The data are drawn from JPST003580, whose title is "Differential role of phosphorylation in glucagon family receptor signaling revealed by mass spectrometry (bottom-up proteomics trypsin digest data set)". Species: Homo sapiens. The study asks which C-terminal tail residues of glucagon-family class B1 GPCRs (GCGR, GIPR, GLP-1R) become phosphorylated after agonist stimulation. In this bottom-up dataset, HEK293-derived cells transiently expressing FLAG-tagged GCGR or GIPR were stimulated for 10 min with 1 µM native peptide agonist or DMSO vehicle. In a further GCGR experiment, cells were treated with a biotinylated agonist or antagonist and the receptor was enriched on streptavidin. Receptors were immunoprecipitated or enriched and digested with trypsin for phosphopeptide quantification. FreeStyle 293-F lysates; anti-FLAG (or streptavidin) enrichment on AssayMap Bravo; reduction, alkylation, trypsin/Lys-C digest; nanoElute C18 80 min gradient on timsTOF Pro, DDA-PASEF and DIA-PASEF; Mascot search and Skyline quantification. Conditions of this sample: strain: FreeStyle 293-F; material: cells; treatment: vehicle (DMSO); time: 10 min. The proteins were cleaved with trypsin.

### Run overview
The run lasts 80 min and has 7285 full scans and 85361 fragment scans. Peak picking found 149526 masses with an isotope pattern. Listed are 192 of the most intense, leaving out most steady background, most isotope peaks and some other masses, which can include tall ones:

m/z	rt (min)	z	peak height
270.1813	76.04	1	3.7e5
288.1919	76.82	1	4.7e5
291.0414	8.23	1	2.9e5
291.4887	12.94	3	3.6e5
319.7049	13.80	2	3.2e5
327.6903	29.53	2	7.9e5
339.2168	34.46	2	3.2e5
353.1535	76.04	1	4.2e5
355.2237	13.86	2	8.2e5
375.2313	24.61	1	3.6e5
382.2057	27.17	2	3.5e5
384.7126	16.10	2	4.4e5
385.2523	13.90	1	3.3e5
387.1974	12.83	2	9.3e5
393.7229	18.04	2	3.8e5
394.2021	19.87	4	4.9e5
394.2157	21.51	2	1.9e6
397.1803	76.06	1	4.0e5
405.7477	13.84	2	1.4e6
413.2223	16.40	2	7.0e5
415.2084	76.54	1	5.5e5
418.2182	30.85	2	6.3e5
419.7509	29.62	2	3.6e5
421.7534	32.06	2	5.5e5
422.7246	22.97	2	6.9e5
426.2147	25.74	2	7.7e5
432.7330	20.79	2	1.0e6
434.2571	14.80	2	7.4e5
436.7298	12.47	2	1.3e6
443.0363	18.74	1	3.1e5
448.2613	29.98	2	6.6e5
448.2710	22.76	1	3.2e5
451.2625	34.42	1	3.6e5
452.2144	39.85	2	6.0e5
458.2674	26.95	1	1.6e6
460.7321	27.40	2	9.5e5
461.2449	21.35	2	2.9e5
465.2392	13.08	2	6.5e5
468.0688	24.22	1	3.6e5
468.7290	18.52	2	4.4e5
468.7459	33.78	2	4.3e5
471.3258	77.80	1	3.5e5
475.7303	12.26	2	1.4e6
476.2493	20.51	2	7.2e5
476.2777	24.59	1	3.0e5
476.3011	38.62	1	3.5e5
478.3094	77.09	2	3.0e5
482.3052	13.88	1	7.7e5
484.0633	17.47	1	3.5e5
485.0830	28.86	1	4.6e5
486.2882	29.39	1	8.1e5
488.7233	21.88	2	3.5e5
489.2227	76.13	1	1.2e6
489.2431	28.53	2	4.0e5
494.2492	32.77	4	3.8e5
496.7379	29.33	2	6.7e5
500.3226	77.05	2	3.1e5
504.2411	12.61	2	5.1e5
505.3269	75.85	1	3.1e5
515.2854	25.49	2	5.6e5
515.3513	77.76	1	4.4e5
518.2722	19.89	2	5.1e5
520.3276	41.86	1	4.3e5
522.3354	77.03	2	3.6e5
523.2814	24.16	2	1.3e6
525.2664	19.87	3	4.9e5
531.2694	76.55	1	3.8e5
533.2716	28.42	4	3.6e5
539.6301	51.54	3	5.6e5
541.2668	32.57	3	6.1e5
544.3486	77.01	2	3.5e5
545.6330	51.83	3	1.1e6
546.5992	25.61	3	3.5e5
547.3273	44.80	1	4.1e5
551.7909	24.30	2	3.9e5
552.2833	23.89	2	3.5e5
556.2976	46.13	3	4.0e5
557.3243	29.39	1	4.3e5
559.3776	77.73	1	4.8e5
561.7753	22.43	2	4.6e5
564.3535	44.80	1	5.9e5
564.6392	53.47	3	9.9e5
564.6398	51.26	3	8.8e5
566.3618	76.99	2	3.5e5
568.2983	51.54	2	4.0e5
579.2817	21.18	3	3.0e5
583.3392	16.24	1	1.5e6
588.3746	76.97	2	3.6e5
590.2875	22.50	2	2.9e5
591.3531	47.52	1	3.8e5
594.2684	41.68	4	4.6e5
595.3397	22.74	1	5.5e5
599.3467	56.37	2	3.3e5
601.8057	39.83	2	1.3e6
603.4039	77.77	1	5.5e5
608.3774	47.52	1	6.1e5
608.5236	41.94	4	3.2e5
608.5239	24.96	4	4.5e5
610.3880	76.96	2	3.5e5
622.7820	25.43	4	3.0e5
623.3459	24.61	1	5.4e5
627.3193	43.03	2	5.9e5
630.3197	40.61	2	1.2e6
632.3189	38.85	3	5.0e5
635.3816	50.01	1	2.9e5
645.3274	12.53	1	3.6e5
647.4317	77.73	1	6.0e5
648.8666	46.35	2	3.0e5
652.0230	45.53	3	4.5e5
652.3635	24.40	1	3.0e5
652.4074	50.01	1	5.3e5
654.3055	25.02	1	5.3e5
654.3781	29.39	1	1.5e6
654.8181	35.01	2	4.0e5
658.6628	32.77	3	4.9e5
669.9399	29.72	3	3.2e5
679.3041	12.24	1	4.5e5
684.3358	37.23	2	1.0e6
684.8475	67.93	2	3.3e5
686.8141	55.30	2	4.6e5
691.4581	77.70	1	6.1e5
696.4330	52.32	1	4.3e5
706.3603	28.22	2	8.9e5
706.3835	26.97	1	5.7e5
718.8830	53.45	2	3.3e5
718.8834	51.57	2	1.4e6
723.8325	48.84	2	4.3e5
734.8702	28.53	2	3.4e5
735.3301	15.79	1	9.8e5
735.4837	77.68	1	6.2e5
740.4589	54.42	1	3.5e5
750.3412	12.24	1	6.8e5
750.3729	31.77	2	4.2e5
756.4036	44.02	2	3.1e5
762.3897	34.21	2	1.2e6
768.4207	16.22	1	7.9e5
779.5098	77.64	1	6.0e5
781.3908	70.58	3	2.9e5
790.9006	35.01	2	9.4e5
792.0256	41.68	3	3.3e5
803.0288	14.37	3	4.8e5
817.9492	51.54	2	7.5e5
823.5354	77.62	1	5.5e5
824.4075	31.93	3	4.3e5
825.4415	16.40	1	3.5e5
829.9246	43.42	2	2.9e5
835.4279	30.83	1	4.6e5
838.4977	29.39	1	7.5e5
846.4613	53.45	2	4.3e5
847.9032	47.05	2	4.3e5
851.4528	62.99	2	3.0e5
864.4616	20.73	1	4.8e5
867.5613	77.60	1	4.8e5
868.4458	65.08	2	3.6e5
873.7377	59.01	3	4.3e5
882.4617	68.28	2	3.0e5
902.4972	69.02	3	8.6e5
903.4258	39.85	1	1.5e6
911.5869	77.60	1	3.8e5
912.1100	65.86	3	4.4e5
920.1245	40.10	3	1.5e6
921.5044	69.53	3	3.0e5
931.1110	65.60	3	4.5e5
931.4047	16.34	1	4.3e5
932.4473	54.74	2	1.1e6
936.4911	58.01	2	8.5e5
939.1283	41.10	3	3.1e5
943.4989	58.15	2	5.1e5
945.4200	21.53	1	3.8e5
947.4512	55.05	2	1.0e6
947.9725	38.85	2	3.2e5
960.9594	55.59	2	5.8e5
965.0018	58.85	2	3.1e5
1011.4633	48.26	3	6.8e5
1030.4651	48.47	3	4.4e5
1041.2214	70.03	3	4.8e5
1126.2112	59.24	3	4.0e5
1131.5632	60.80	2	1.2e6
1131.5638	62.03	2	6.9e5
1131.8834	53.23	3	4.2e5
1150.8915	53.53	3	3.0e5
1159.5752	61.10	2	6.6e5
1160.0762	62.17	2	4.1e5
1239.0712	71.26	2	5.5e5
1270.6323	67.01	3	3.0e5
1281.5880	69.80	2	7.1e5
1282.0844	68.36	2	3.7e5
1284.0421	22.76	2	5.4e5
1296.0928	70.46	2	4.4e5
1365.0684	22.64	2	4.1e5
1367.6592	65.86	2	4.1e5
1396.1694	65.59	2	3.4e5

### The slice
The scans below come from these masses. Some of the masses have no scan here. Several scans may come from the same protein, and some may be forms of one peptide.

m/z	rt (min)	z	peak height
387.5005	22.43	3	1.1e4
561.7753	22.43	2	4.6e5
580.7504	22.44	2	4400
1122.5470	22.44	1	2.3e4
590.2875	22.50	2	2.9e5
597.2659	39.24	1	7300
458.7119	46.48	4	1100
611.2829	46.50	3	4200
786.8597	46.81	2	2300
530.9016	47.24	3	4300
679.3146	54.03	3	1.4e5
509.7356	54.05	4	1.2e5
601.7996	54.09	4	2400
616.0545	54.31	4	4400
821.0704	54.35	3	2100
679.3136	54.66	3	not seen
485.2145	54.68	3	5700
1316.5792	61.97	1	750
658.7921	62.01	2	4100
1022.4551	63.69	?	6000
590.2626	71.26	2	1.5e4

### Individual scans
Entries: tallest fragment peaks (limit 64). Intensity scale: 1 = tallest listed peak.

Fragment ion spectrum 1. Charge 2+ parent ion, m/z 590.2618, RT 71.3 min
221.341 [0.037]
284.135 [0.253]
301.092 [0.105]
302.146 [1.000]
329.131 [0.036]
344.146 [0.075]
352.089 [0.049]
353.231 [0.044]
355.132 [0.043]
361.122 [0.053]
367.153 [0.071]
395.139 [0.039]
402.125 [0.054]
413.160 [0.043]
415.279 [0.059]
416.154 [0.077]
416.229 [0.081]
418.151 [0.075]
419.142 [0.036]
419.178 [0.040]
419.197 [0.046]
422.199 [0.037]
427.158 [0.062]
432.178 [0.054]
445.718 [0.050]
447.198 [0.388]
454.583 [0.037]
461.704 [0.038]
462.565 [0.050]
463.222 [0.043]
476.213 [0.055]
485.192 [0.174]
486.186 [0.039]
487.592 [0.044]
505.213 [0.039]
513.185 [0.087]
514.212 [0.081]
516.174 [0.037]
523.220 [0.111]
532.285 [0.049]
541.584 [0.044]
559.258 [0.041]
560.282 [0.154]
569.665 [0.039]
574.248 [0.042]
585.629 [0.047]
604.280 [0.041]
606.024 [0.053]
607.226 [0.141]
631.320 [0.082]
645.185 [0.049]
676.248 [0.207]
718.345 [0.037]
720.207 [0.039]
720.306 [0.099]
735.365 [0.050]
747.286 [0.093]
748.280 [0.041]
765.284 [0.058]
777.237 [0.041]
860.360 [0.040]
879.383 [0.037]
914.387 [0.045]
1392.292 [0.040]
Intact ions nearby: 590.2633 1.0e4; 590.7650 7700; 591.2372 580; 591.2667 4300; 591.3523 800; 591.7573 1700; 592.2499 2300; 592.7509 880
Peptide call: ASC[Carbamidomethyl]PWYLPW
Estimated probability: 50%
Protein: Gastric inhibitory polypeptide receptor (GIPR, P48546), if the peptide is right
Labelled peaks: 302.146 is y2, 301.092 is b3-H2O, 747.286 is b6-H2O, 416.154 is b4, 860.360 is b7-H2O

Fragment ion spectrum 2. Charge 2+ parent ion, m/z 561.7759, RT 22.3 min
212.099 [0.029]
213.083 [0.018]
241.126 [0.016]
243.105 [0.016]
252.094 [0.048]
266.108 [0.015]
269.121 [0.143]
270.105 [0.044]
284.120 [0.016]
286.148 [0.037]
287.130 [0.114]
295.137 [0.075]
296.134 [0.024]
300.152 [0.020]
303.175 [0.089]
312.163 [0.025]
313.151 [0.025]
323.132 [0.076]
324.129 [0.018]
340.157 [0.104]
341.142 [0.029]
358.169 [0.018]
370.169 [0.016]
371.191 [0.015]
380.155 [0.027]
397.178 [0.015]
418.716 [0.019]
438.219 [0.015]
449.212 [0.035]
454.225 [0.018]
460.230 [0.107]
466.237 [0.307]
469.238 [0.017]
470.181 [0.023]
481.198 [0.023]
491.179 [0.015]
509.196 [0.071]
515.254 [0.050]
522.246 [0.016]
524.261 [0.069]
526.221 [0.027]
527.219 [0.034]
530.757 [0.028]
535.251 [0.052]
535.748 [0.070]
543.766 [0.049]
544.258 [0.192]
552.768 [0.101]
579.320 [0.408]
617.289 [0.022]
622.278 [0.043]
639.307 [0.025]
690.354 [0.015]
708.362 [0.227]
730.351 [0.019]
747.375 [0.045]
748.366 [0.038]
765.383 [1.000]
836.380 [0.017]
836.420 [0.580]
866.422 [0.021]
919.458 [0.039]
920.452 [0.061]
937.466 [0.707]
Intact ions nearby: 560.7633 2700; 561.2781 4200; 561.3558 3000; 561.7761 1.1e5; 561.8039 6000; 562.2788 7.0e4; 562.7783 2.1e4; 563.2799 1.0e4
Peptide call: GQTAGELYQR
Estimated probability: 99%
Protein: Gastric inhibitory polypeptide receptor (GIPR, P48546)
Labelled peaks: 765.383 is y6, 937.466 is y8, 836.420 is y7, 579.320 is y4, 466.237 is y3, 708.362 is y5, 269.121 is b3-H2O, 287.130 is b3, 460.230 is y8-H2O 2+, 340.157 is b4-H2O, 552.768 is parent-H2O 2+, 303.175 is y2, 524.261 is y9-H2O 2+, 747.375 is y6-H2O, 270.105 is b3-NH3, 919.458 is y8-H2O, 286.148 is y2-NH3, 449.212 is y3-NH3, 341.142 is b4-NH3, 526.221 is b6-H2O, 639.307 is b7-H2O, 300.152 is int GEL, 418.716 is y7 2+, 358.169 is b4, 469.238 is y8 2+, 397.178 is b5-H2O, 371.191 is int AGEL, 690.354 is y5-H2O

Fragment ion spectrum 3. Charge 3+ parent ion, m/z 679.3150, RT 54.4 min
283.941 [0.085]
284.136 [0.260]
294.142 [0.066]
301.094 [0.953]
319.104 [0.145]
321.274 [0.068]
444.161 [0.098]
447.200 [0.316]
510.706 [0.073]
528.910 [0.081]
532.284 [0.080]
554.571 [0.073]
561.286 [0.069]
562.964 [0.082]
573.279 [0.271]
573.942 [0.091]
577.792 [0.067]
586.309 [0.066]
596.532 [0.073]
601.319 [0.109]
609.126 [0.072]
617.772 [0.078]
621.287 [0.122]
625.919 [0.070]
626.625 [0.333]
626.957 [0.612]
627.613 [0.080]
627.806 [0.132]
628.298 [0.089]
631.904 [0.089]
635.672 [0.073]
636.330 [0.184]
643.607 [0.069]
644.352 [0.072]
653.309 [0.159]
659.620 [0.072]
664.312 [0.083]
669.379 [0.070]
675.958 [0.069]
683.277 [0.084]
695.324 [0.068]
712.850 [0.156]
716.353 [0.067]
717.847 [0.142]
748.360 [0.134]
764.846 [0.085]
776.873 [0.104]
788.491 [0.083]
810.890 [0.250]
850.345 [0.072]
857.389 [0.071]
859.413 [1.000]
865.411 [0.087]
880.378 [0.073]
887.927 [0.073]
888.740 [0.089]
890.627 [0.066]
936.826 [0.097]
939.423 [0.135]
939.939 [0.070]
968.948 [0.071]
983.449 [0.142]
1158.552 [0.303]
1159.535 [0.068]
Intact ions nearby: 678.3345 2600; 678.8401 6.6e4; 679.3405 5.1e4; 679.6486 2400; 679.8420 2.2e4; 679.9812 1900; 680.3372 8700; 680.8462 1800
Peptide call: ASC[Carbamidomethyl]PWYLPWHHHVAAGF
Estimated probability: 99%
Protein: Gastric inhibitory polypeptide receptor (GIPR, P48546)
Labelled peaks: 859.413 is y14 2+, 301.094 is b3-H2O, 626.957 is y15 3+ M+1, 626.625 is y15 3+, 447.200 is int PWY, 1158.552 is y10, 573.279 is y14 3+, 810.890 is y13 2+, 636.330 is y11 2+, 319.104 is b3, 717.847 is y12 2+, 939.423 is y15 2+, 294.142 is y3

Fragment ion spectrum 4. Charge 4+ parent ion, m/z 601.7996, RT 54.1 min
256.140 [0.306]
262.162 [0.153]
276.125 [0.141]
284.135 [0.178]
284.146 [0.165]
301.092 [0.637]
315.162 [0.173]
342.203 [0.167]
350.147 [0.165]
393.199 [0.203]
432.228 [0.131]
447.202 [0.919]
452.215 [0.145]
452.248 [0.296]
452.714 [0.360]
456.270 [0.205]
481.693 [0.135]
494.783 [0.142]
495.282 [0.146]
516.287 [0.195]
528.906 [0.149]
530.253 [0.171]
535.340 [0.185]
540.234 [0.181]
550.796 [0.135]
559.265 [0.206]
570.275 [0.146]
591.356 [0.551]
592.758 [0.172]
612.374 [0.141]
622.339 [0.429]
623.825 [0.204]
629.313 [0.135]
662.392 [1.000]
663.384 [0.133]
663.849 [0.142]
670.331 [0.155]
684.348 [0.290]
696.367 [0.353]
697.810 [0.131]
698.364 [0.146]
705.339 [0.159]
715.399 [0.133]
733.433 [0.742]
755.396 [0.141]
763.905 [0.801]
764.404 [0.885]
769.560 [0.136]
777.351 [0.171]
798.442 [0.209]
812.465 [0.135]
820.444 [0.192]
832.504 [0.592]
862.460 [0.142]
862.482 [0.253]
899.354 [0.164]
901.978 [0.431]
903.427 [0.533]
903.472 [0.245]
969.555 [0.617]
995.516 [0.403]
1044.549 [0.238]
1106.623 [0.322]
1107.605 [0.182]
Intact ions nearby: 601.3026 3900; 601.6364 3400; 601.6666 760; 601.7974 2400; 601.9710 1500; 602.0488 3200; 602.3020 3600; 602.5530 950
Compared with scan 3, the neutral mass is about 368.25 Da heavier. Shifted by that mass, divided by the ion's charge: that scan's y3 to 662.392 (y6 here), y11 2+ to 820.444 (y14 2+ here), y12 2+ to 901.978 (y15 2+ here).
Peptide call: ASC[Carbamidomethyl]PWYLPWHHHVAAGFVLR
Estimated probability: 99%
Protein: Gastric inhibitory polypeptide receptor (GIPR, P48546)
Labelled peaks: 662.392 is y6, 447.202 is int PWY, 764.404 is y13 2+ M+1, 763.905 is y13 2+, 733.433 is y7, 301.092 is b3-H2O, 969.555 is y9, 832.504 is y8, 591.356 is y5, 901.978 is y15 2+, 622.339 is y11 2+, 1106.623 is y10, 820.444 is y14 2+, 755.396 is y13-NH3 2+

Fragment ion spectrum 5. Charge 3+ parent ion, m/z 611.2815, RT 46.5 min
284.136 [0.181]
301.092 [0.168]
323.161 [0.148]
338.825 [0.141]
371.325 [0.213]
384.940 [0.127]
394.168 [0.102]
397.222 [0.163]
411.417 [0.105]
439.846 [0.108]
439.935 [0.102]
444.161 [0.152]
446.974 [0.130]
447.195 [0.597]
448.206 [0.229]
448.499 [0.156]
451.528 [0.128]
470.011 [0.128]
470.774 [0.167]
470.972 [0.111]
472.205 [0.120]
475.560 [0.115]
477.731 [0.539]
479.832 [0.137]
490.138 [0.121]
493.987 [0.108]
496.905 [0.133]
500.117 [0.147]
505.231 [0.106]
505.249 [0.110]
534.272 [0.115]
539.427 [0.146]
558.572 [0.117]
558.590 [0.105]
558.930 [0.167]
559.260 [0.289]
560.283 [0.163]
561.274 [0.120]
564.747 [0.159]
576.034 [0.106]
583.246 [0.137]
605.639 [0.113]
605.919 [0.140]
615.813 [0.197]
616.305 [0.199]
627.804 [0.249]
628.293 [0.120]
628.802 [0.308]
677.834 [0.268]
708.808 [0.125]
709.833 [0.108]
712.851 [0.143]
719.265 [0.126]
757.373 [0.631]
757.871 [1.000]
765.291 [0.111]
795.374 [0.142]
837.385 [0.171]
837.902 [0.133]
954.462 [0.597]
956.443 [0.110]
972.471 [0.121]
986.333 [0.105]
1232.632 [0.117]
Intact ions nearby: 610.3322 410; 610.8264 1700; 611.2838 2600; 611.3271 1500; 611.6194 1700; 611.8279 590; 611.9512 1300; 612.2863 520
Against scan 3, the neutral mass is about 204.10 Da lighter. Shifted by that mass, divided by the ion's charge: that scan's y10 to 954.462 (y8 here), y14 2+ to 757.373 (y12 2+ here), y14 3+ to 505.249 (y12 3+ here), y15 2+ to 837.385 (y13 2+ here), y15 3+ to 558.590 (y13 3+ here).
Peptide call: ASC[Carbamidomethyl]PWYLPWHHHVAA
Estimated probability: 99%
Protein: Gastric inhibitory polypeptide receptor (GIPR, P48546)
Labelled peaks: 757.871 is y12 2+ M+1, 757.373 is y12 2+, 447.195 is int PWY, 954.462 is y8, 477.731 is y8 2+, 559.260 is y13 3+ M+2, 615.813 is y10 2+, 837.385 is y13 2+, 301.092 is b3-H2O, 558.930 is y13 3+ M+1, 397.222 is y4, 560.283 is int PWYL, 534.272 is y5, 765.291 is b6, 505.249 is y12 3+, 558.590 is y13 3+

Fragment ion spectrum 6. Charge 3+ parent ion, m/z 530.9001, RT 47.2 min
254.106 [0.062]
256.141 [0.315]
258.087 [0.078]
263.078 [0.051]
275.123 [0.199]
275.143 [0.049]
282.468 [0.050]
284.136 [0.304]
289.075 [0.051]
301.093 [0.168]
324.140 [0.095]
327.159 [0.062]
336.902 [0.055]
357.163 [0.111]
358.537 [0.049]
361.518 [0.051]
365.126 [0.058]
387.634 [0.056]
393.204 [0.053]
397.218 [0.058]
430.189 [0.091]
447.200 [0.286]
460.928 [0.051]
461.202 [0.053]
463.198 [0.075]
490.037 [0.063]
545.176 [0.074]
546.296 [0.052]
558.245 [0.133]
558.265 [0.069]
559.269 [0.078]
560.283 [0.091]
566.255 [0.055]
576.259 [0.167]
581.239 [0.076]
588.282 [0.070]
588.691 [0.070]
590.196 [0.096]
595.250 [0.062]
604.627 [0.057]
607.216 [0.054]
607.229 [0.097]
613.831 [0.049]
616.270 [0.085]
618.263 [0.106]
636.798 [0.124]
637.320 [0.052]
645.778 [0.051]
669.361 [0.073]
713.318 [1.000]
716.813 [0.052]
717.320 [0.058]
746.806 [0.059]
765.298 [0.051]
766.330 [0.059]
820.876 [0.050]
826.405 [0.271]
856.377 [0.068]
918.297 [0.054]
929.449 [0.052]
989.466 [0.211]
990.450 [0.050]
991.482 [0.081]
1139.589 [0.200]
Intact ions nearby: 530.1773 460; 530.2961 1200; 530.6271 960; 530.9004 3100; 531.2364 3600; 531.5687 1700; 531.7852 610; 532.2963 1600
Relative to scan 5, the neutral mass is about 241.14 Da lighter. The peaks in common include that scan's b6. Moved by the same mass, divided by the ion's charge: scan 5's y8 to 713.318 (y5 here), y8 2+ to 357.163 (y5 2+ here), y12 2+ to 636.798 (y9 2+ here), y13 2+ to 716.813 (y10 2+ here).
Peptide call: ASC[Carbamidomethyl]PWYLPWHHH
Estimated probability: 99%
Protein: Gastric inhibitory polypeptide receptor (GIPR, P48546)
Labelled peaks: 713.318 is y5, 447.200 is int PWY, 826.405 is y6, 989.466 is y7, 275.123 is y2-H2O, 301.093 is b3-H2O, 636.798 is y9 2+, 357.163 is y5 2+, 607.229 is int C[Carbamidomethyl]PWY, 430.189 is y3, 560.283 is int PWYL, 616.270 is y4, 588.282 is y8 2+, 397.218 is int LPW, 717.320 is y10 2+ M+1, 461.202 is int WHH, 716.813 is y10 2+, 765.298 is b6

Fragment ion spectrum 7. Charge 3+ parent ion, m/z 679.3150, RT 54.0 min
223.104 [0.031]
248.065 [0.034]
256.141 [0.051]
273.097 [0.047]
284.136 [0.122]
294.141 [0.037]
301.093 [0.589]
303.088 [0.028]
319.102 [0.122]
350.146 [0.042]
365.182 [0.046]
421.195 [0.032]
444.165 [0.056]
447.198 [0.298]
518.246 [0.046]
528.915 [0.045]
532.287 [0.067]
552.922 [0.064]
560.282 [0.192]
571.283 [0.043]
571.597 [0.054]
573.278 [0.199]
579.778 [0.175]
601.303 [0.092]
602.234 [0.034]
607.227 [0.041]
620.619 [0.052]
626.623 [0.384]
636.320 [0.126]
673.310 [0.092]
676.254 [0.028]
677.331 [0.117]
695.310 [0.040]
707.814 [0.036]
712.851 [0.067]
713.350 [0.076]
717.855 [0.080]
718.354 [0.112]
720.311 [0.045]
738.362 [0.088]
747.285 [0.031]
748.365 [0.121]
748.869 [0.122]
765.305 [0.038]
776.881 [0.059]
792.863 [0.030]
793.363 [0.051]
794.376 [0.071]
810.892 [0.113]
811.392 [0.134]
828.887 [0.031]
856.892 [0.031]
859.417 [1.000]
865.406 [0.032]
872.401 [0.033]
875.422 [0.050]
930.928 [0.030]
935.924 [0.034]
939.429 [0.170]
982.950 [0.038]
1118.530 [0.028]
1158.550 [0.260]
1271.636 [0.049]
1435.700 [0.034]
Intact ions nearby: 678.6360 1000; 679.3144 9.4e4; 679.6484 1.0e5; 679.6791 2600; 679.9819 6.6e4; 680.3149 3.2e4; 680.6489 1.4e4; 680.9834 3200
Same precursor as scan 3 and at about the same time. Recurring here: scan 3's y10, y11 2+, y12 2+, y13 2+, y14 2+, y14 3+, y15 2+ and y15 3+.
Peptide call: ASC[Carbamidomethyl]PWYLPWHHHVAAGF
Estimated probability: 99%
Protein: Gastric inhibitory polypeptide receptor (GIPR, P48546)
Labelled peaks: 859.417 is y14 2+, 301.093 is b3-H2O, 626.623 is y15 3+, 447.198 is int PWY, 1158.550 is y10, 573.278 is y14 3+, 560.282 is int PWYL, 579.778 is y10 2+, 939.429 is y15 2+, 811.392 is y13 2+ M+1, 636.320 is y11 2+, 319.102 is b3, 284.136 is int PW, 810.892 is y13 2+, 718.354 is y12 2+ M+1, 601.303 is y6, 673.310 is parent-H2O 3+, 738.362 is y7, 717.855 is y12 2+, 794.376 is int PWHHHV, 444.165 is int C[Carbamidomethyl]PW, 256.141 is int PW-CO, 875.422 is y8, 1271.636 is y11, 365.182 is y4, 350.146 is int WY, 607.227 is int C[Carbamidomethyl]PWY, 695.310 is int PWHHH, 982.950 is y16 2+, 765.305 is b6, 294.141 is y3, 602.234 is b5, 935.924 is b16 2+, 421.195 is int PWH, 747.285 is b6-H2O, 223.104 is y2

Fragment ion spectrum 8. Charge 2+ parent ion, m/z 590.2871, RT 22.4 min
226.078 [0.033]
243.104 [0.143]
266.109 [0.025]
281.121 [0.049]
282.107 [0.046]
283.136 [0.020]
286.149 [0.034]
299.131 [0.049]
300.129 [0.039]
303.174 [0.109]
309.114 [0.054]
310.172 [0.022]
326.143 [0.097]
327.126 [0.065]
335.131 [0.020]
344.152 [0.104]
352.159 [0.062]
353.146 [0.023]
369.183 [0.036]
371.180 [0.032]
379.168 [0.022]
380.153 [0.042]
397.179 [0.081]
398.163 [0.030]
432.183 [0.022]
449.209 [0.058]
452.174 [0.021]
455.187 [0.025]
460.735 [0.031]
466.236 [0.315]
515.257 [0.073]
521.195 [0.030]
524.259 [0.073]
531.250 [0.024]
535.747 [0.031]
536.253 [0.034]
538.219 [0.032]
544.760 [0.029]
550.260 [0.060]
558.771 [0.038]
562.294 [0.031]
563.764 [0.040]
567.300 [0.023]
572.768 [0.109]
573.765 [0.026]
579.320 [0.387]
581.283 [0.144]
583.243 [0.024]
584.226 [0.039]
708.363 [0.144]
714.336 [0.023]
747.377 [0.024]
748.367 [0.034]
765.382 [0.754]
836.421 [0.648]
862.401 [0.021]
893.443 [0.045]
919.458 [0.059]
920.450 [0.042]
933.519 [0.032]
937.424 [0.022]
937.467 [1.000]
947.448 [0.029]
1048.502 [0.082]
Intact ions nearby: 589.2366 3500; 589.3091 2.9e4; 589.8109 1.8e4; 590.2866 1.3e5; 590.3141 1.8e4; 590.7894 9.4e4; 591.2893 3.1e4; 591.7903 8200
Compared with scan 2, the neutral mass is about 57.02 Da heavier. Recurring here: that scan's y2, y3, y4, y5, y6, y7 and y8. Moved by the same mass: scan 2's b3 to 344.152.
Peptide call: [Carbamidomethyl]-GQTAGELYQR
Estimated probability: 60%
Protein: Gastric inhibitory polypeptide receptor (GIPR, P48546), if the peptide is right
Labelled peaks: 937.467 is y8, 765.382 is y6, 836.421 is y7, 579.320 is y4, 466.236 is y3, 708.363 is y5, 581.283 is parent-H2O 2+, 243.104 is b2, 303.174 is y2, 344.152 is b3, 326.143 is b3-H2O, 1048.502 is y9-NH3, 397.179 is b4-H2O, 524.259 is y9-H2O 2+, 327.126 is b3-NH3, 919.458 is y8-H2O, 449.209 is y3-NH3, 920.450 is y8-NH3, 584.226 is b6-NH3, 748.367 is y6-NH3, 286.149 is y2-NH3, 226.078 is b2-NH3, 562.294 is y4-NH3, 398.163 is b4-NH3, 455.187 is b5-NH3, 583.243 is b6-H2O, 747.377 is y6-H2O, 714.336 is b7

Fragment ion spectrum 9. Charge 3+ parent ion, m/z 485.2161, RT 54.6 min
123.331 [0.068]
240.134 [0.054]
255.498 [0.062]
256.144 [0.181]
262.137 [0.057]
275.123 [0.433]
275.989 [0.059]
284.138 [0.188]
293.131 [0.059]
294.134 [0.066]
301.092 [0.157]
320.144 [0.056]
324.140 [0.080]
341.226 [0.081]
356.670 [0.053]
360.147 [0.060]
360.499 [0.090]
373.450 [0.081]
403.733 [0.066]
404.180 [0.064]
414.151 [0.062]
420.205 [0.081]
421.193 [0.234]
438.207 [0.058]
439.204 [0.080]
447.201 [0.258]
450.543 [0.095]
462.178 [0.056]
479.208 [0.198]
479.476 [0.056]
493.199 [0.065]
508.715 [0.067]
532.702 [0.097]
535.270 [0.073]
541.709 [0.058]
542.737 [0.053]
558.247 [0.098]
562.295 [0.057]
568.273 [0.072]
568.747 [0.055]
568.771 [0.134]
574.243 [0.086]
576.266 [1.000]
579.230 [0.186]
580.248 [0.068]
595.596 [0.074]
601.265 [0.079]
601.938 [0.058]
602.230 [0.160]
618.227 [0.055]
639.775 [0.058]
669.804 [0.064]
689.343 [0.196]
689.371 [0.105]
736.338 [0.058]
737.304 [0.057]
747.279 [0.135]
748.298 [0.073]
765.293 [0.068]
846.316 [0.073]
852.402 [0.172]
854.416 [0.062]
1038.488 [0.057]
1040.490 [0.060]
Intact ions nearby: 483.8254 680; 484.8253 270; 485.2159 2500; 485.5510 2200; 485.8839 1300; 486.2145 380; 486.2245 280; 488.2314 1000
Relative to scan 6, this peptide measures about 137.05 Da lighter. Recurring here: that scan's b6. Shifted by that mass: scan 6's y3 to 293.131 (y2 here), y4 to 479.208 (y3 here), y5 to 576.266 (y4 here), y6 to 689.343 (y5 here), y7 to 852.402 (y6 here).
Peptide call: ASC[Carbamidomethyl]PWYLPWHH
Estimated probability: 99%
Protein: Gastric inhibitory polypeptide receptor (GIPR, P48546)
Labelled peaks: 576.266 is y4, 275.123 is y2-H2O, 421.193 is int PWH, 479.208 is y3, 689.343 is y5, 852.402 is y6, 602.230 is b5, 301.092 is b3-H2O, 747.279 is b6-H2O, 558.247 is y4-H2O, 568.273 is y8 2+, 765.293 is b6, 293.131 is y2, 1038.488 is y7

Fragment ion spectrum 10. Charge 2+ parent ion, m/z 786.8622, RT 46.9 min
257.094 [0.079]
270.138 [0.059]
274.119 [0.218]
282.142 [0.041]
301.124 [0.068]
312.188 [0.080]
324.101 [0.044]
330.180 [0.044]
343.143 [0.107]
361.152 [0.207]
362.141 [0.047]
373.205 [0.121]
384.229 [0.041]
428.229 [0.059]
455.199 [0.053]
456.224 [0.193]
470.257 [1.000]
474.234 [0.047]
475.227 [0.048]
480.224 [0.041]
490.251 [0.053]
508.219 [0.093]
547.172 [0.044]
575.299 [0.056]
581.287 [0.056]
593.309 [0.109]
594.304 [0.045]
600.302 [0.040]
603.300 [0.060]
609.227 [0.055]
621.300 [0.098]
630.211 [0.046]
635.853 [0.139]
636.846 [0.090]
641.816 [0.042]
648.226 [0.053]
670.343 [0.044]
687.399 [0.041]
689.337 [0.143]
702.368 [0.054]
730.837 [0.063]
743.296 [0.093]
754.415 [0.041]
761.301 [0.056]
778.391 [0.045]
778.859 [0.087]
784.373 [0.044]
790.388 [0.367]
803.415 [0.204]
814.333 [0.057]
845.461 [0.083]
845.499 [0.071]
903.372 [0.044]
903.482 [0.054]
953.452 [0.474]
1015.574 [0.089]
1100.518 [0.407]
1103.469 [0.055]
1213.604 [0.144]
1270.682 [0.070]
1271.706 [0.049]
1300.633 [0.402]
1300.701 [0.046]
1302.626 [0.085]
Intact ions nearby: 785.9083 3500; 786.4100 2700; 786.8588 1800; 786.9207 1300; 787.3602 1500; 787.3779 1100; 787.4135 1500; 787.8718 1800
Peptide call: EC[Carbamidomethyl]QETLAAAEPPSGL
Estimated probability: 85%
Protein: Gastric inhibitory polypeptide receptor (GIPR, P48546)
Labelled peaks: 470.257 is y5, 373.205 is y4, 743.296 is b6-H2O, 814.333 is b7-H2O, 761.301 is b6, 581.287 is y6-H2O, 1103.469 is b10, 648.226 is b5, 630.211 is b5-H2O, 547.172 is b4, 903.372 is b8, 670.343 is y7, 282.142 is int PPS

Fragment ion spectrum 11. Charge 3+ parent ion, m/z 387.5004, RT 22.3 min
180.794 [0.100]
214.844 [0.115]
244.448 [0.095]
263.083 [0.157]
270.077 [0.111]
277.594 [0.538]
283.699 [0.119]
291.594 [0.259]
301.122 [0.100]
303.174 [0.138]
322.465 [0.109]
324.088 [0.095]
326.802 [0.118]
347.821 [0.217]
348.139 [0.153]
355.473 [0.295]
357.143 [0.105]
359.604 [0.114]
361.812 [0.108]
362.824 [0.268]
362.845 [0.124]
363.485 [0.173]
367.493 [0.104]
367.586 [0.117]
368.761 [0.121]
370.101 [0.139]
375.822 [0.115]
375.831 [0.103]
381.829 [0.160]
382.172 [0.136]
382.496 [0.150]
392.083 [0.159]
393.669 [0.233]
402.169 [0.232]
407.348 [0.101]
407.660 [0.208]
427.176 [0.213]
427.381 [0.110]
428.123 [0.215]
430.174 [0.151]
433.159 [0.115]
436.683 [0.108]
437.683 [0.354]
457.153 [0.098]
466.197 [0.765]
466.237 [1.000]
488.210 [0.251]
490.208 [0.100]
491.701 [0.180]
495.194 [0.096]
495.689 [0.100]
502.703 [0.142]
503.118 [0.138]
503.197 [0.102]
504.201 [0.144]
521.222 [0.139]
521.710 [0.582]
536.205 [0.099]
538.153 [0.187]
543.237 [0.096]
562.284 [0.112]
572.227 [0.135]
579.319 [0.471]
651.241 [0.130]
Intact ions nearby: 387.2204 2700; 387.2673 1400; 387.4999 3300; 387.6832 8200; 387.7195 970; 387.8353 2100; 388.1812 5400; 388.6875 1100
Compared with scan 2, the neutral mass is about 37.94 Da heavier. Shared peaks include scan 2's y2, y3 and y4. Moved by the same mass, divided by the ion's charge: scan 2's y7 2+ to 437.683, y8 2+ to 488.210.
Peptide call: GQTAGELYQR, carrying a calcium ion in place of two protons (+37.947 Da) at an undetermined site
Estimated probability: 90%
Protein: Gastric inhibitory polypeptide receptor (GIPR, P48546)
Labelled peaks: 466.237 is y3, 579.319 is y4, 437.683 is y7 2+, 488.210 is y8 2+, 402.169 is y6 2+, 381.829 is parent-NH3 3+, 303.174 is y2, 543.237 is y9-H2O 2+

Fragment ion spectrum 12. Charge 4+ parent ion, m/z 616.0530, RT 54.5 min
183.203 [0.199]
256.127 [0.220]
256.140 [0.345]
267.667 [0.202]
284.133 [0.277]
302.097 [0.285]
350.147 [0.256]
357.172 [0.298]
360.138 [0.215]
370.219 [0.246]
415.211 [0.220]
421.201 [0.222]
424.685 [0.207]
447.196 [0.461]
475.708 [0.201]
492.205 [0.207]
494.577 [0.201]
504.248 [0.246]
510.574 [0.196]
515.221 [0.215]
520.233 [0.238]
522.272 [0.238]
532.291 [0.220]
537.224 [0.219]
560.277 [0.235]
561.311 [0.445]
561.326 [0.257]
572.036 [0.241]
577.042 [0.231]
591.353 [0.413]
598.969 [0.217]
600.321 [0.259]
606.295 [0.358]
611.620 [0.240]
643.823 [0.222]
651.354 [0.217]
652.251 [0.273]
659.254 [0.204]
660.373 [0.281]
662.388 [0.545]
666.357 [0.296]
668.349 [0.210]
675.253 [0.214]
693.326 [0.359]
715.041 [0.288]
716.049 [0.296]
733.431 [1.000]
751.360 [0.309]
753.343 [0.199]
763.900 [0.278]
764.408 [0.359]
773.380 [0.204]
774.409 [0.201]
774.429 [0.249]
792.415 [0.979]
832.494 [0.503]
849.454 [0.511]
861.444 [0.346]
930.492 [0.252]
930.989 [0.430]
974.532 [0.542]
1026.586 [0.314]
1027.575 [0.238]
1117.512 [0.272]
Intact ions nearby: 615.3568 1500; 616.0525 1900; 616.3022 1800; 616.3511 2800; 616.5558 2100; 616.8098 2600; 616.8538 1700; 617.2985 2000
Peptide call: ASC[Carbamidomethyl]PWYLPWHHH[Carbamidomethyl]VAAGFVLR
Estimated probability: 25%
Other possibilities: ASC[Carbamidomethyl]PWYLPWHH[Carbamidomethyl]HVAAGFVLR [5%]; ASC[Carbamidomethyl]PWYLPWH[Carbamidomethyl]HHVAAGFVLR [5%]
Too few site-determining ions to place the modification firmly.
Protein: Gastric inhibitory polypeptide receptor (GIPR, P48546), if the peptide is right
Labelled peaks (best match): 733.431 is y7, 792.415 is y13 2+, 662.388 is y6, 832.494 is y8, 930.989 is y15 2+ M+1, 591.353 is y5, 1026.586 is y9, 715.041 is y17 3+, 930.492 is y15 2+, 267.667 is y4 2+

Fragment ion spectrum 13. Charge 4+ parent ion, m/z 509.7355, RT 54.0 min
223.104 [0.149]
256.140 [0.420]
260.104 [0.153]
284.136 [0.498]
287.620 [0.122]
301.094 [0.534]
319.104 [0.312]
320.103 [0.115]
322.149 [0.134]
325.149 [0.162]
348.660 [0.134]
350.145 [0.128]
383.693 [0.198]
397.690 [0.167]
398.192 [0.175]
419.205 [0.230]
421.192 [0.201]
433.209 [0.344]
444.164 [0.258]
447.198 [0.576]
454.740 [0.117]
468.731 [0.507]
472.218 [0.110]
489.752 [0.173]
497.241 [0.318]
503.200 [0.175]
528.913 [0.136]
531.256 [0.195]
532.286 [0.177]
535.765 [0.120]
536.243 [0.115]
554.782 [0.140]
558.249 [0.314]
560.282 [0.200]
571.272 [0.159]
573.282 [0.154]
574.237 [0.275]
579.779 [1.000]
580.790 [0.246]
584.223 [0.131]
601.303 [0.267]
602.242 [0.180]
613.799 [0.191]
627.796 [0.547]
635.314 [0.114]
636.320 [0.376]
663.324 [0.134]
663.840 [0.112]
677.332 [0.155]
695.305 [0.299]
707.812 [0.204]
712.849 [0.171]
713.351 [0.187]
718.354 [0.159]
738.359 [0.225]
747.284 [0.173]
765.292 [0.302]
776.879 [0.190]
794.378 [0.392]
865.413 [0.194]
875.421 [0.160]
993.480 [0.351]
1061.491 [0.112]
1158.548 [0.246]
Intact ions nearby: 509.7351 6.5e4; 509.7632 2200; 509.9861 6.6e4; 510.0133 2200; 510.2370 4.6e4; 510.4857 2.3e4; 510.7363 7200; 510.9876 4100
The same neutral mass as scan 3, in a different charge state and at about the same time. The peaks in common include that scan's b3, y10, y11 2+ and y14 3+.
Peptide call: ASC[Carbamidomethyl]PWYLPWHHHVAAGF
Estimated probability: 99%
Protein: Gastric inhibitory polypeptide receptor (GIPR, P48546)
Labelled peaks: 579.779 is y10 2+, 447.198 is int PWY, 301.094 is b3-H2O, 794.378 is int PWHHHV, 636.320 is y11 2+, 558.249 is int PWHH, 319.104 is b3, 765.292 is b6, 695.305 is int PWHHH, 574.237 is a5, 601.303 is y6, 444.164 is int C[Carbamidomethyl]PW, 1158.548 is y10, 738.359 is y7, 421.192 is int PWH, 560.282 is int PWYL, 531.256 is y9 2+, 602.242 is b5, 747.284 is b6-H2O, 875.421 is y8, 573.282 is y14 3+, 223.104 is y2, 584.223 is b5-H2O, 1061.491 is y9

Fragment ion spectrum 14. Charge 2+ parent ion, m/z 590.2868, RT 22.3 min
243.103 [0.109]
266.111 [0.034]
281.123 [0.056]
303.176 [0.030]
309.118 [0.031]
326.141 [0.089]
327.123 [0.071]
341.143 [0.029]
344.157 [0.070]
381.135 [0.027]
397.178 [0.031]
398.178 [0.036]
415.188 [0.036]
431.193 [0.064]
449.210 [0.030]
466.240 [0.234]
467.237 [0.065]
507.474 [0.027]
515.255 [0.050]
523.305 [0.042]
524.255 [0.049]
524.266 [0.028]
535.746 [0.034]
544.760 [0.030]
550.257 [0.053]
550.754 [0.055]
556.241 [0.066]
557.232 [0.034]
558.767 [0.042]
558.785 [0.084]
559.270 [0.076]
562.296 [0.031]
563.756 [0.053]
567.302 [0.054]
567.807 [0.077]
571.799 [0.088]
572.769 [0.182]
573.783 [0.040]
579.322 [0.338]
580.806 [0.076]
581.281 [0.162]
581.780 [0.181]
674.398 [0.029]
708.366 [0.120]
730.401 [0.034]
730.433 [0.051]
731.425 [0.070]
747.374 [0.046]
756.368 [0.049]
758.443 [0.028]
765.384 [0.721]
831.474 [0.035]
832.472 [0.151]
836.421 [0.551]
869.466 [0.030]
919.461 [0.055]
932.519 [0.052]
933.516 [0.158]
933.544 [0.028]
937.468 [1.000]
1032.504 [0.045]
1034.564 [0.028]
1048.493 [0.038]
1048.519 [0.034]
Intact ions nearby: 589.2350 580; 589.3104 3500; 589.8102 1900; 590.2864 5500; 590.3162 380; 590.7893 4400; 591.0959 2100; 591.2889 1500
Compared with scan 2, this peptide measures about 57.02 Da heavier. Recurring here: that scan's y2, y3, y4, y5, y6, y7 and y8. Moved by the same mass: that scan's b3 to 344.157, b4 to 415.188.
Peptide call: [Carbamidomethyl]-GQTAGELYQR
Estimated probability: 70%
Protein: Gastric inhibitory polypeptide receptor (GIPR, P48546), if the peptide is right
Labelled peaks: 937.468 is y8, 765.384 is y6, 836.421 is y7, 579.322 is y4, 466.240 is y3, 581.780 is parent-NH3 2+, 581.281 is parent-H2O 2+, 708.366 is y5, 326.141 is b3-H2O, 344.157 is b3, 919.461 is y8-H2O, 747.374 is y6-H2O, 1048.493 is y9-NH3, 415.188 is b4, 397.178 is b4-H2O, 562.296 is y4-NH3, 303.176 is y2, 449.210 is y3-NH3, 524.266 is y9-H2O 2+

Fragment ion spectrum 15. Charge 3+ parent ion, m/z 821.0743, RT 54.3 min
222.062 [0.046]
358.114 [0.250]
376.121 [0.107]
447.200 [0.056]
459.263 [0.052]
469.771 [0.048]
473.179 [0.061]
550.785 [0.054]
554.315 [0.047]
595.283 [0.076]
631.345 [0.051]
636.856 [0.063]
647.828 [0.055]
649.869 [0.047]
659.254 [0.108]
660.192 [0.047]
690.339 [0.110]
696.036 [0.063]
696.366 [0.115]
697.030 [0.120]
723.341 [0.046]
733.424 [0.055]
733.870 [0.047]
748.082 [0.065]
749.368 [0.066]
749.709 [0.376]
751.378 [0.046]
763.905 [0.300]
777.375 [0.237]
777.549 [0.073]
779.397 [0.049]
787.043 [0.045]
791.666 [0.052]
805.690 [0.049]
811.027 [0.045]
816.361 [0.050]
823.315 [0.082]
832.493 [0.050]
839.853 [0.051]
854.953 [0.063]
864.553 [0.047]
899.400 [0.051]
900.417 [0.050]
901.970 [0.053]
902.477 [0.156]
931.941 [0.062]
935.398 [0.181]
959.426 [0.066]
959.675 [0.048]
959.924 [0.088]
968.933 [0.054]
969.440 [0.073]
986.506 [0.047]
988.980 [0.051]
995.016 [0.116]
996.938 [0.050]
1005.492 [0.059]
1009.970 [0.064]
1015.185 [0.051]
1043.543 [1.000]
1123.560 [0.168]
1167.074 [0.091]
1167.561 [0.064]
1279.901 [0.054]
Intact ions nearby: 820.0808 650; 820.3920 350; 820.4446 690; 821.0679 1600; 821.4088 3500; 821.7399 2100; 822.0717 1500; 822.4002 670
Peptide call: [Carbamidomethyl]-ASC[Carbamidomethyl]PWYLPWHHHVAAGFVLR
Estimated probability: 40%
Protein: Gastric inhibitory polypeptide receptor (GIPR, P48546), if the peptide is right
Labelled peaks: 1043.543 is y17 2+, 763.905 is y13 2+, 358.114 is b3-H2O, 935.398 is b7, 1123.560 is y18 2+, 995.016 is y16 2+, 659.254 is b5, 376.121 is b3, 1167.074 is y19 2+, 749.368 is y18 3+, 473.179 is b4, 447.200 is int PWY, 733.424 is y7, 901.970 is y15 2+, 832.493 is y8, 900.417 is b14 2+, 986.506 is y16-NH3 2+

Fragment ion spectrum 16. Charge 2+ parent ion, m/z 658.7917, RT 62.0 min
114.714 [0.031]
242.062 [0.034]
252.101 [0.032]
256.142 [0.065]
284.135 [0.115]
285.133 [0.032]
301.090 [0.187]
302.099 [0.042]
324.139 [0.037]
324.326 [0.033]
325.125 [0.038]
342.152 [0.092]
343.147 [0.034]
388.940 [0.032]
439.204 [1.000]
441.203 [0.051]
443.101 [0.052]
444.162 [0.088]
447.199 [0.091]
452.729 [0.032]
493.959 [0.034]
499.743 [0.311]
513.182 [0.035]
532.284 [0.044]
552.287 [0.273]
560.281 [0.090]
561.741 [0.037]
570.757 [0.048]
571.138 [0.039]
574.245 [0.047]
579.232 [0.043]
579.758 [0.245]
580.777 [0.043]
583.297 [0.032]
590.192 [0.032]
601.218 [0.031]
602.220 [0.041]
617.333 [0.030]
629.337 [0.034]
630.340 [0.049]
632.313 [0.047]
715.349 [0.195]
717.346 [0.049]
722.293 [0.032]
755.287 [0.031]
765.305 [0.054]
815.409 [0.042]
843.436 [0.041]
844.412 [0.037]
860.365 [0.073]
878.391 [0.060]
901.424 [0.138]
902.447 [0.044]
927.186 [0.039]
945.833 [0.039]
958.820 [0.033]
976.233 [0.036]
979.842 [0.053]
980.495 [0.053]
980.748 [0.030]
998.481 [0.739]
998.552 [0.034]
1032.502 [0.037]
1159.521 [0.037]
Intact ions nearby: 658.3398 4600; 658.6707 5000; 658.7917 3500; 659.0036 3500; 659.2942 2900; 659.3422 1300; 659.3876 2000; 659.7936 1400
Compared with scan 9, the neutral mass is about 137.06 Da lighter. Moved by the same mass: that scan's y3 to 342.152 (y2 here), y4 to 439.204 (y3 here), y5 to 552.287 (y4 here), y6 to 715.349 (y5 here), y7 to 901.424 (y6 here).
Peptide call: ASC[Carbamidomethyl]PWYLPWH
Estimated probability: 99%
Protein: Gastric inhibitory polypeptide receptor (GIPR, P48546)
Labelled peaks: 439.204 is y3, 998.481 is y7, 499.743 is y7 2+, 552.287 is y4, 579.758 is y8 2+, 715.349 is y5, 301.090 is b3-H2O, 901.424 is y6, 284.135 is int PW, 342.152 is y2, 447.199 is int PWY, 560.281 is int PWYL, 444.162 is int C[Carbamidomethyl]PW, 860.365 is b7-H2O, 256.142 is int PW-CO

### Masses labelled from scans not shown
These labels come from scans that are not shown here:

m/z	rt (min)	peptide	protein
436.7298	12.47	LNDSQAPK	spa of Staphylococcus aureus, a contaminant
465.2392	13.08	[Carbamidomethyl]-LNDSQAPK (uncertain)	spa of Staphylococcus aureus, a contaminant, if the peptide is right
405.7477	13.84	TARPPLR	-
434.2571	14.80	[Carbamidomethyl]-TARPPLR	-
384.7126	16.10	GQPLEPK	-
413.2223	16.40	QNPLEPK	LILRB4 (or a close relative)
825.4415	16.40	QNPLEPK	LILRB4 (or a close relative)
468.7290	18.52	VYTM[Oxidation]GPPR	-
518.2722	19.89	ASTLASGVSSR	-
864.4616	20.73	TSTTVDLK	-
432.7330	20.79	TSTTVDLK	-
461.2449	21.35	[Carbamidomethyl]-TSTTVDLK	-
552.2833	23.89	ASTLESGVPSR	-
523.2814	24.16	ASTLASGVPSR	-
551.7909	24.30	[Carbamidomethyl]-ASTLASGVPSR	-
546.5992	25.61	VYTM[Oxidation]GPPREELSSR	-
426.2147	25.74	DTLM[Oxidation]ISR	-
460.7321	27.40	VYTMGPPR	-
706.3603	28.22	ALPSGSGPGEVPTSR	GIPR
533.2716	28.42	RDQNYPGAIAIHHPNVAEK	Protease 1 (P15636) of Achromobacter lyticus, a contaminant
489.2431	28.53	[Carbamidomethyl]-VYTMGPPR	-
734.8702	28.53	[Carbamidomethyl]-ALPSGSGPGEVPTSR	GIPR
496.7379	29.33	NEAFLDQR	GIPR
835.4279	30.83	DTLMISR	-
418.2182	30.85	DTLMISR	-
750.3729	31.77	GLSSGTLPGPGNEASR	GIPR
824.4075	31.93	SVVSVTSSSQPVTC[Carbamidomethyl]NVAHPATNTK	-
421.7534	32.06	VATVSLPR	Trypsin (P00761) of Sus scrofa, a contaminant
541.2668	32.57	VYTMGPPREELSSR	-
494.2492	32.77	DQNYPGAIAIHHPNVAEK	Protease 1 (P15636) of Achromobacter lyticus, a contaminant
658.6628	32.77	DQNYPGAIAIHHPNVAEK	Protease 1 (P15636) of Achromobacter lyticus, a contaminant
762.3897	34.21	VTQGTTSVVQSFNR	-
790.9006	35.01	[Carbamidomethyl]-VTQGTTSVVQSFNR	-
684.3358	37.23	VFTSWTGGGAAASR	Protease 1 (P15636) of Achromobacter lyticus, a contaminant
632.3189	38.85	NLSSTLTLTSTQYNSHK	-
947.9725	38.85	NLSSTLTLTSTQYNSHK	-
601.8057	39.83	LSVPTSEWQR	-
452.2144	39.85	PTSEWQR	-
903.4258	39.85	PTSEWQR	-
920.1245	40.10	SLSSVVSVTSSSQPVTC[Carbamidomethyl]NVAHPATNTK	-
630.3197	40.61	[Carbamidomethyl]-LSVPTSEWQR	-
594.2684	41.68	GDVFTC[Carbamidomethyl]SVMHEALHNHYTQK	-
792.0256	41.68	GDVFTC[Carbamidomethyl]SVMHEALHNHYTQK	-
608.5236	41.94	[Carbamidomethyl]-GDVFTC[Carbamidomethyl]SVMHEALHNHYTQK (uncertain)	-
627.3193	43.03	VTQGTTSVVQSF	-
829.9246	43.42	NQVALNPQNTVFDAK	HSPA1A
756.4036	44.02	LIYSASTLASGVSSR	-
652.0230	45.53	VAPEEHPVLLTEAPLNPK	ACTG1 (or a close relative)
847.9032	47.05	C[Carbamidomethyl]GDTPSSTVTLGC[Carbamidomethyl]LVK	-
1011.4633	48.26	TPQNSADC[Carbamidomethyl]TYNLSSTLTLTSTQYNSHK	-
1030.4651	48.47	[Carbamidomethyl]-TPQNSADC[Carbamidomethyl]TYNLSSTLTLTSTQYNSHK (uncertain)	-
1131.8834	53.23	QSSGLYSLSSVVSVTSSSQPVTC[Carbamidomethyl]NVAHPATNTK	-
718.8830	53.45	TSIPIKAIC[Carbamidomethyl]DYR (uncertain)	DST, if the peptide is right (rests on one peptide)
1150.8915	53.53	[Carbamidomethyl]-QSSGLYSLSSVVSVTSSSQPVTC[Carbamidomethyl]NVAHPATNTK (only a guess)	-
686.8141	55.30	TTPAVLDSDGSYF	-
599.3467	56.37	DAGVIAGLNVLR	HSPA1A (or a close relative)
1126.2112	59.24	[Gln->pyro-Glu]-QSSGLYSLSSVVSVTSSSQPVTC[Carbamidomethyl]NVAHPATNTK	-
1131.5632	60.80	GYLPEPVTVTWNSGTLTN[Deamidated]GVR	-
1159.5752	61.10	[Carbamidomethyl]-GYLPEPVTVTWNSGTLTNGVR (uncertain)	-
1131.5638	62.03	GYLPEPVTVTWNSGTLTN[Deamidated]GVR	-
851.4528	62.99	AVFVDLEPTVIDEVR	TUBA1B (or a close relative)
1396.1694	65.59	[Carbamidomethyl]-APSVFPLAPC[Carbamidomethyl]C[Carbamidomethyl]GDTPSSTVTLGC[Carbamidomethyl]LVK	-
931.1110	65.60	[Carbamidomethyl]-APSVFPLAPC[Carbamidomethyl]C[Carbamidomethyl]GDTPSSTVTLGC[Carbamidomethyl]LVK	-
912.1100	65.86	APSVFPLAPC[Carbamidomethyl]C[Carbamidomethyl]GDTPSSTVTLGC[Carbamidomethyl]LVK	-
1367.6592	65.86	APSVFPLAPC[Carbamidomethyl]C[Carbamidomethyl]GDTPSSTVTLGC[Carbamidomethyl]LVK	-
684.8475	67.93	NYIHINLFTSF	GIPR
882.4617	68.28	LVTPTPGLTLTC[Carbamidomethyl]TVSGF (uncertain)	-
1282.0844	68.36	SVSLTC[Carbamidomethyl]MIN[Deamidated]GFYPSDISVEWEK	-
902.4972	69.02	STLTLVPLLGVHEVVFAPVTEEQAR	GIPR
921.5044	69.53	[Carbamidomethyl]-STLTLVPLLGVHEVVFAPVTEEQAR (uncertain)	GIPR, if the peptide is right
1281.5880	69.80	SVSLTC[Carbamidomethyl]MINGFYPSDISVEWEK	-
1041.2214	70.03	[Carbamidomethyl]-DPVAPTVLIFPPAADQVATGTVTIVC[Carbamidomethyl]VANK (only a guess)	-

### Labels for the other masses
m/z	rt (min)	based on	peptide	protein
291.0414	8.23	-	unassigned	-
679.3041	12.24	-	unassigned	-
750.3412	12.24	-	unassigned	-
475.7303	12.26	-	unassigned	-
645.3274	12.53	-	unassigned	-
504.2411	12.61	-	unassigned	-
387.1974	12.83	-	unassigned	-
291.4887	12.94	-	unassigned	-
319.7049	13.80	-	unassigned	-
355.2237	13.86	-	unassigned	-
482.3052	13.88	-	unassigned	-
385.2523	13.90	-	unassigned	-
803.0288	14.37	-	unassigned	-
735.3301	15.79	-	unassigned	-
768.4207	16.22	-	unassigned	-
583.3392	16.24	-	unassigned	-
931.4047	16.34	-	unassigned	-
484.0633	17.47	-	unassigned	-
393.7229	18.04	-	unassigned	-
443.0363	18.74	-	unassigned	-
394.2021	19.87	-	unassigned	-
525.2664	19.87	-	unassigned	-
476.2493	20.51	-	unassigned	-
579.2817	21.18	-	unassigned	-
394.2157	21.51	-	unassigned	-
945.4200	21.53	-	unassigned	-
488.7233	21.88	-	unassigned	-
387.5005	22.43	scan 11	GQTAGELYQR, carrying a calcium ion in place of two protons (+37.947 Da) at an undetermined site	GIPR
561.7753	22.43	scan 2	GQTAGELYQR	GIPR
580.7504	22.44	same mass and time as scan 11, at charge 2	GQTAGELYQR plus a calcium ion in place of two protons (+37.947 Da), site not determined	GIPR
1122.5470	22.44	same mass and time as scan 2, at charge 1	GQTAGELYQR	GIPR
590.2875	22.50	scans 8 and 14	[Carbamidomethyl]-GQTAGELYQR (uncertain)	GIPR, if the peptide is right
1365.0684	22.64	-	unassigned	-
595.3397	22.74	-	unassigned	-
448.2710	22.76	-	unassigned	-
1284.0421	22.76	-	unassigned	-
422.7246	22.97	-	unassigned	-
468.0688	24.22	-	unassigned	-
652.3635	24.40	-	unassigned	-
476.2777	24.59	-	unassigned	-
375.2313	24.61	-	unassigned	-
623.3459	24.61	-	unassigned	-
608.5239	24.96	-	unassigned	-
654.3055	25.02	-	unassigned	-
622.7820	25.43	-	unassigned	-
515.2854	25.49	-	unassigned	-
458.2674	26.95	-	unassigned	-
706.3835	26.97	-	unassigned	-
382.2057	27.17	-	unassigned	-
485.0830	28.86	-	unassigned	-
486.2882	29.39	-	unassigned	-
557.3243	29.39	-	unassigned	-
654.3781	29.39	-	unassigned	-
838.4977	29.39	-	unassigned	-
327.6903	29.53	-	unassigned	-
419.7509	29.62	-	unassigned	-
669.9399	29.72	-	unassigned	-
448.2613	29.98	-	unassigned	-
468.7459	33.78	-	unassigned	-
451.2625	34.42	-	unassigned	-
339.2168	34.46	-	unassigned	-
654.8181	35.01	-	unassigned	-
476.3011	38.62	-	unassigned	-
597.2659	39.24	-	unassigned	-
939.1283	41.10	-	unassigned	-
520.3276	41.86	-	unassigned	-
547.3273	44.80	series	likely an ethoxylated polymer, one of a series 44.026 Da apart in neutral mass	-
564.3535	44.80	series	likely an ethoxylated polymer, one of a series 44.026 Da apart in neutral mass	-
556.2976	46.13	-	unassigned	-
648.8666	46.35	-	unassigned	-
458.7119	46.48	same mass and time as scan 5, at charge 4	ASC[Carbamidomethyl]PWYLPWHHHVAA	GIPR
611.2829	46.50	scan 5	ASC[Carbamidomethyl]PWYLPWHHHVAA	GIPR
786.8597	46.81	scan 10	EC[Carbamidomethyl]QETLAAAEPPSGL	GIPR
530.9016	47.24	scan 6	ASC[Carbamidomethyl]PWYLPWHHH	GIPR
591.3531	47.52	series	likely an ethoxylated polymer, one of a series 44.026 Da apart in neutral mass	-
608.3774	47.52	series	likely an ethoxylated polymer, one of a series 44.026 Da apart in neutral mass	-
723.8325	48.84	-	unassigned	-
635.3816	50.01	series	likely an ethoxylated polymer, one of a series 44.026 Da apart in neutral mass	-
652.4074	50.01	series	likely an ethoxylated polymer, one of a series 44.026 Da apart in neutral mass	-
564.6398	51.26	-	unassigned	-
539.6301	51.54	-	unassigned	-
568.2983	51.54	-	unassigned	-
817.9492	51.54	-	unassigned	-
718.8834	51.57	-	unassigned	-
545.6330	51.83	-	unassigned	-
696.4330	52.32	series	likely an ethoxylated polymer, one of a series 44.026 Da apart in neutral mass	-
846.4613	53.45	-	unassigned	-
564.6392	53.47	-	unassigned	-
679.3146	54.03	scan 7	ASC[Carbamidomethyl]PWYLPWHHHVAAGF	GIPR
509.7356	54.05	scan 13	ASC[Carbamidomethyl]PWYLPWHHHVAAGF	GIPR
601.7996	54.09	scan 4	ASC[Carbamidomethyl]PWYLPWHHHVAAGFVLR	GIPR
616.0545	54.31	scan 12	ASC[Carbamidomethyl]PWYLPWHHH[Carbamidomethyl]VAAGFVLR (only a guess)	GIPR, if the peptide is right
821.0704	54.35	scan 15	[Carbamidomethyl]-ASC[Carbamidomethyl]PWYLPWHHHVAAGFVLR (only a guess)	GIPR, if the peptide is right
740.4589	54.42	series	likely an ethoxylated polymer, one of a series 44.026 Da apart in neutral mass	-
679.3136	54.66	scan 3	ASC[Carbamidomethyl]PWYLPWHHHVAAGF	GIPR
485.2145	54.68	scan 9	ASC[Carbamidomethyl]PWYLPWHH	GIPR
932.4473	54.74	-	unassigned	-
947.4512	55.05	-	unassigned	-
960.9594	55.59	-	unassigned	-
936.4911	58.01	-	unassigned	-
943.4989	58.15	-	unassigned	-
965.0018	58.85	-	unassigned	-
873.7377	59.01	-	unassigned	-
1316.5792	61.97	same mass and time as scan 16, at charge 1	ASC[Carbamidomethyl]PWYLPWH	GIPR
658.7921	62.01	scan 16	ASC[Carbamidomethyl]PWYLPWH	GIPR
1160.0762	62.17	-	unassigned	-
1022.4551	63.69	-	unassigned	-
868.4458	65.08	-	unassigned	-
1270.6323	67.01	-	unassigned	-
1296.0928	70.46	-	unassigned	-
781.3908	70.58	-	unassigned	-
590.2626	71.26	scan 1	ASC[Carbamidomethyl]PWYLPW (only a guess)	GIPR, if the peptide is right
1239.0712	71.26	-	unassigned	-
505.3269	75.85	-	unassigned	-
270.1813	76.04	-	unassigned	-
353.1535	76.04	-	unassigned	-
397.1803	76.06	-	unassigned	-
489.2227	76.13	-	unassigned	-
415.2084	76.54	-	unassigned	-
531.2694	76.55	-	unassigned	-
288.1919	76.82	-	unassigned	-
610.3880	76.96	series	likely an ethoxylated polymer, one of a series 44.026 Da apart in neutral mass	-
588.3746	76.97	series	likely an ethoxylated polymer, one of a series 44.026 Da apart in neutral mass	-
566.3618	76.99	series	likely an ethoxylated polymer, one of a series 44.026 Da apart in neutral mass	-
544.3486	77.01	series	likely an ethoxylated polymer, one of a series 44.026 Da apart in neutral mass	-
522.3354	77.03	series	likely an ethoxylated polymer, one of a series 44.026 Da apart in neutral mass	-
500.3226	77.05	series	likely an ethoxylated polymer, one of a series 44.026 Da apart in neutral mass	-
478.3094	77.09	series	likely an ethoxylated polymer, one of a series 44.026 Da apart in neutral mass	-
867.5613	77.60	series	likely an ethoxylated polymer, one of a series 44.026 Da apart in neutral mass	-
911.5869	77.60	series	likely an ethoxylated polymer, one of a series 44.026 Da apart in neutral mass	-
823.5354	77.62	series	likely an ethoxylated polymer, one of a series 44.026 Da apart in neutral mass	-
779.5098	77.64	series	likely an ethoxylated polymer, one of a series 44.026 Da apart in neutral mass	-
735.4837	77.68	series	likely an ethoxylated polymer, one of a series 44.026 Da apart in neutral mass	-
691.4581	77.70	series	likely an ethoxylated polymer, one of a series 44.026 Da apart in neutral mass	-
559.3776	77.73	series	likely an ethoxylated polymer, one of a series 44.026 Da apart in neutral mass	-
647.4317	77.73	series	likely an ethoxylated polymer, one of a series 44.026 Da apart in neutral mass	-
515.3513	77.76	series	likely an ethoxylated polymer, one of a series 44.026 Da apart in neutral mass	-
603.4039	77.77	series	likely an ethoxylated polymer, one of a series 44.026 Da apart in neutral mass	-
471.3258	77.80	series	likely an ethoxylated polymer, one of a series 44.026 Da apart in neutral mass	-

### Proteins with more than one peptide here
- Scans 2, 3, 4, 5, 6, 7, 9, 10, 11, 13 and 16: 8 peptides of Gastric inhibitory polypeptide receptor (GIPR, P48546). These scans cover residues 29-38, 45-59 and 82-101 of its 466 residues. Scans 1, 8, 12, 14 and 15 may belong here too.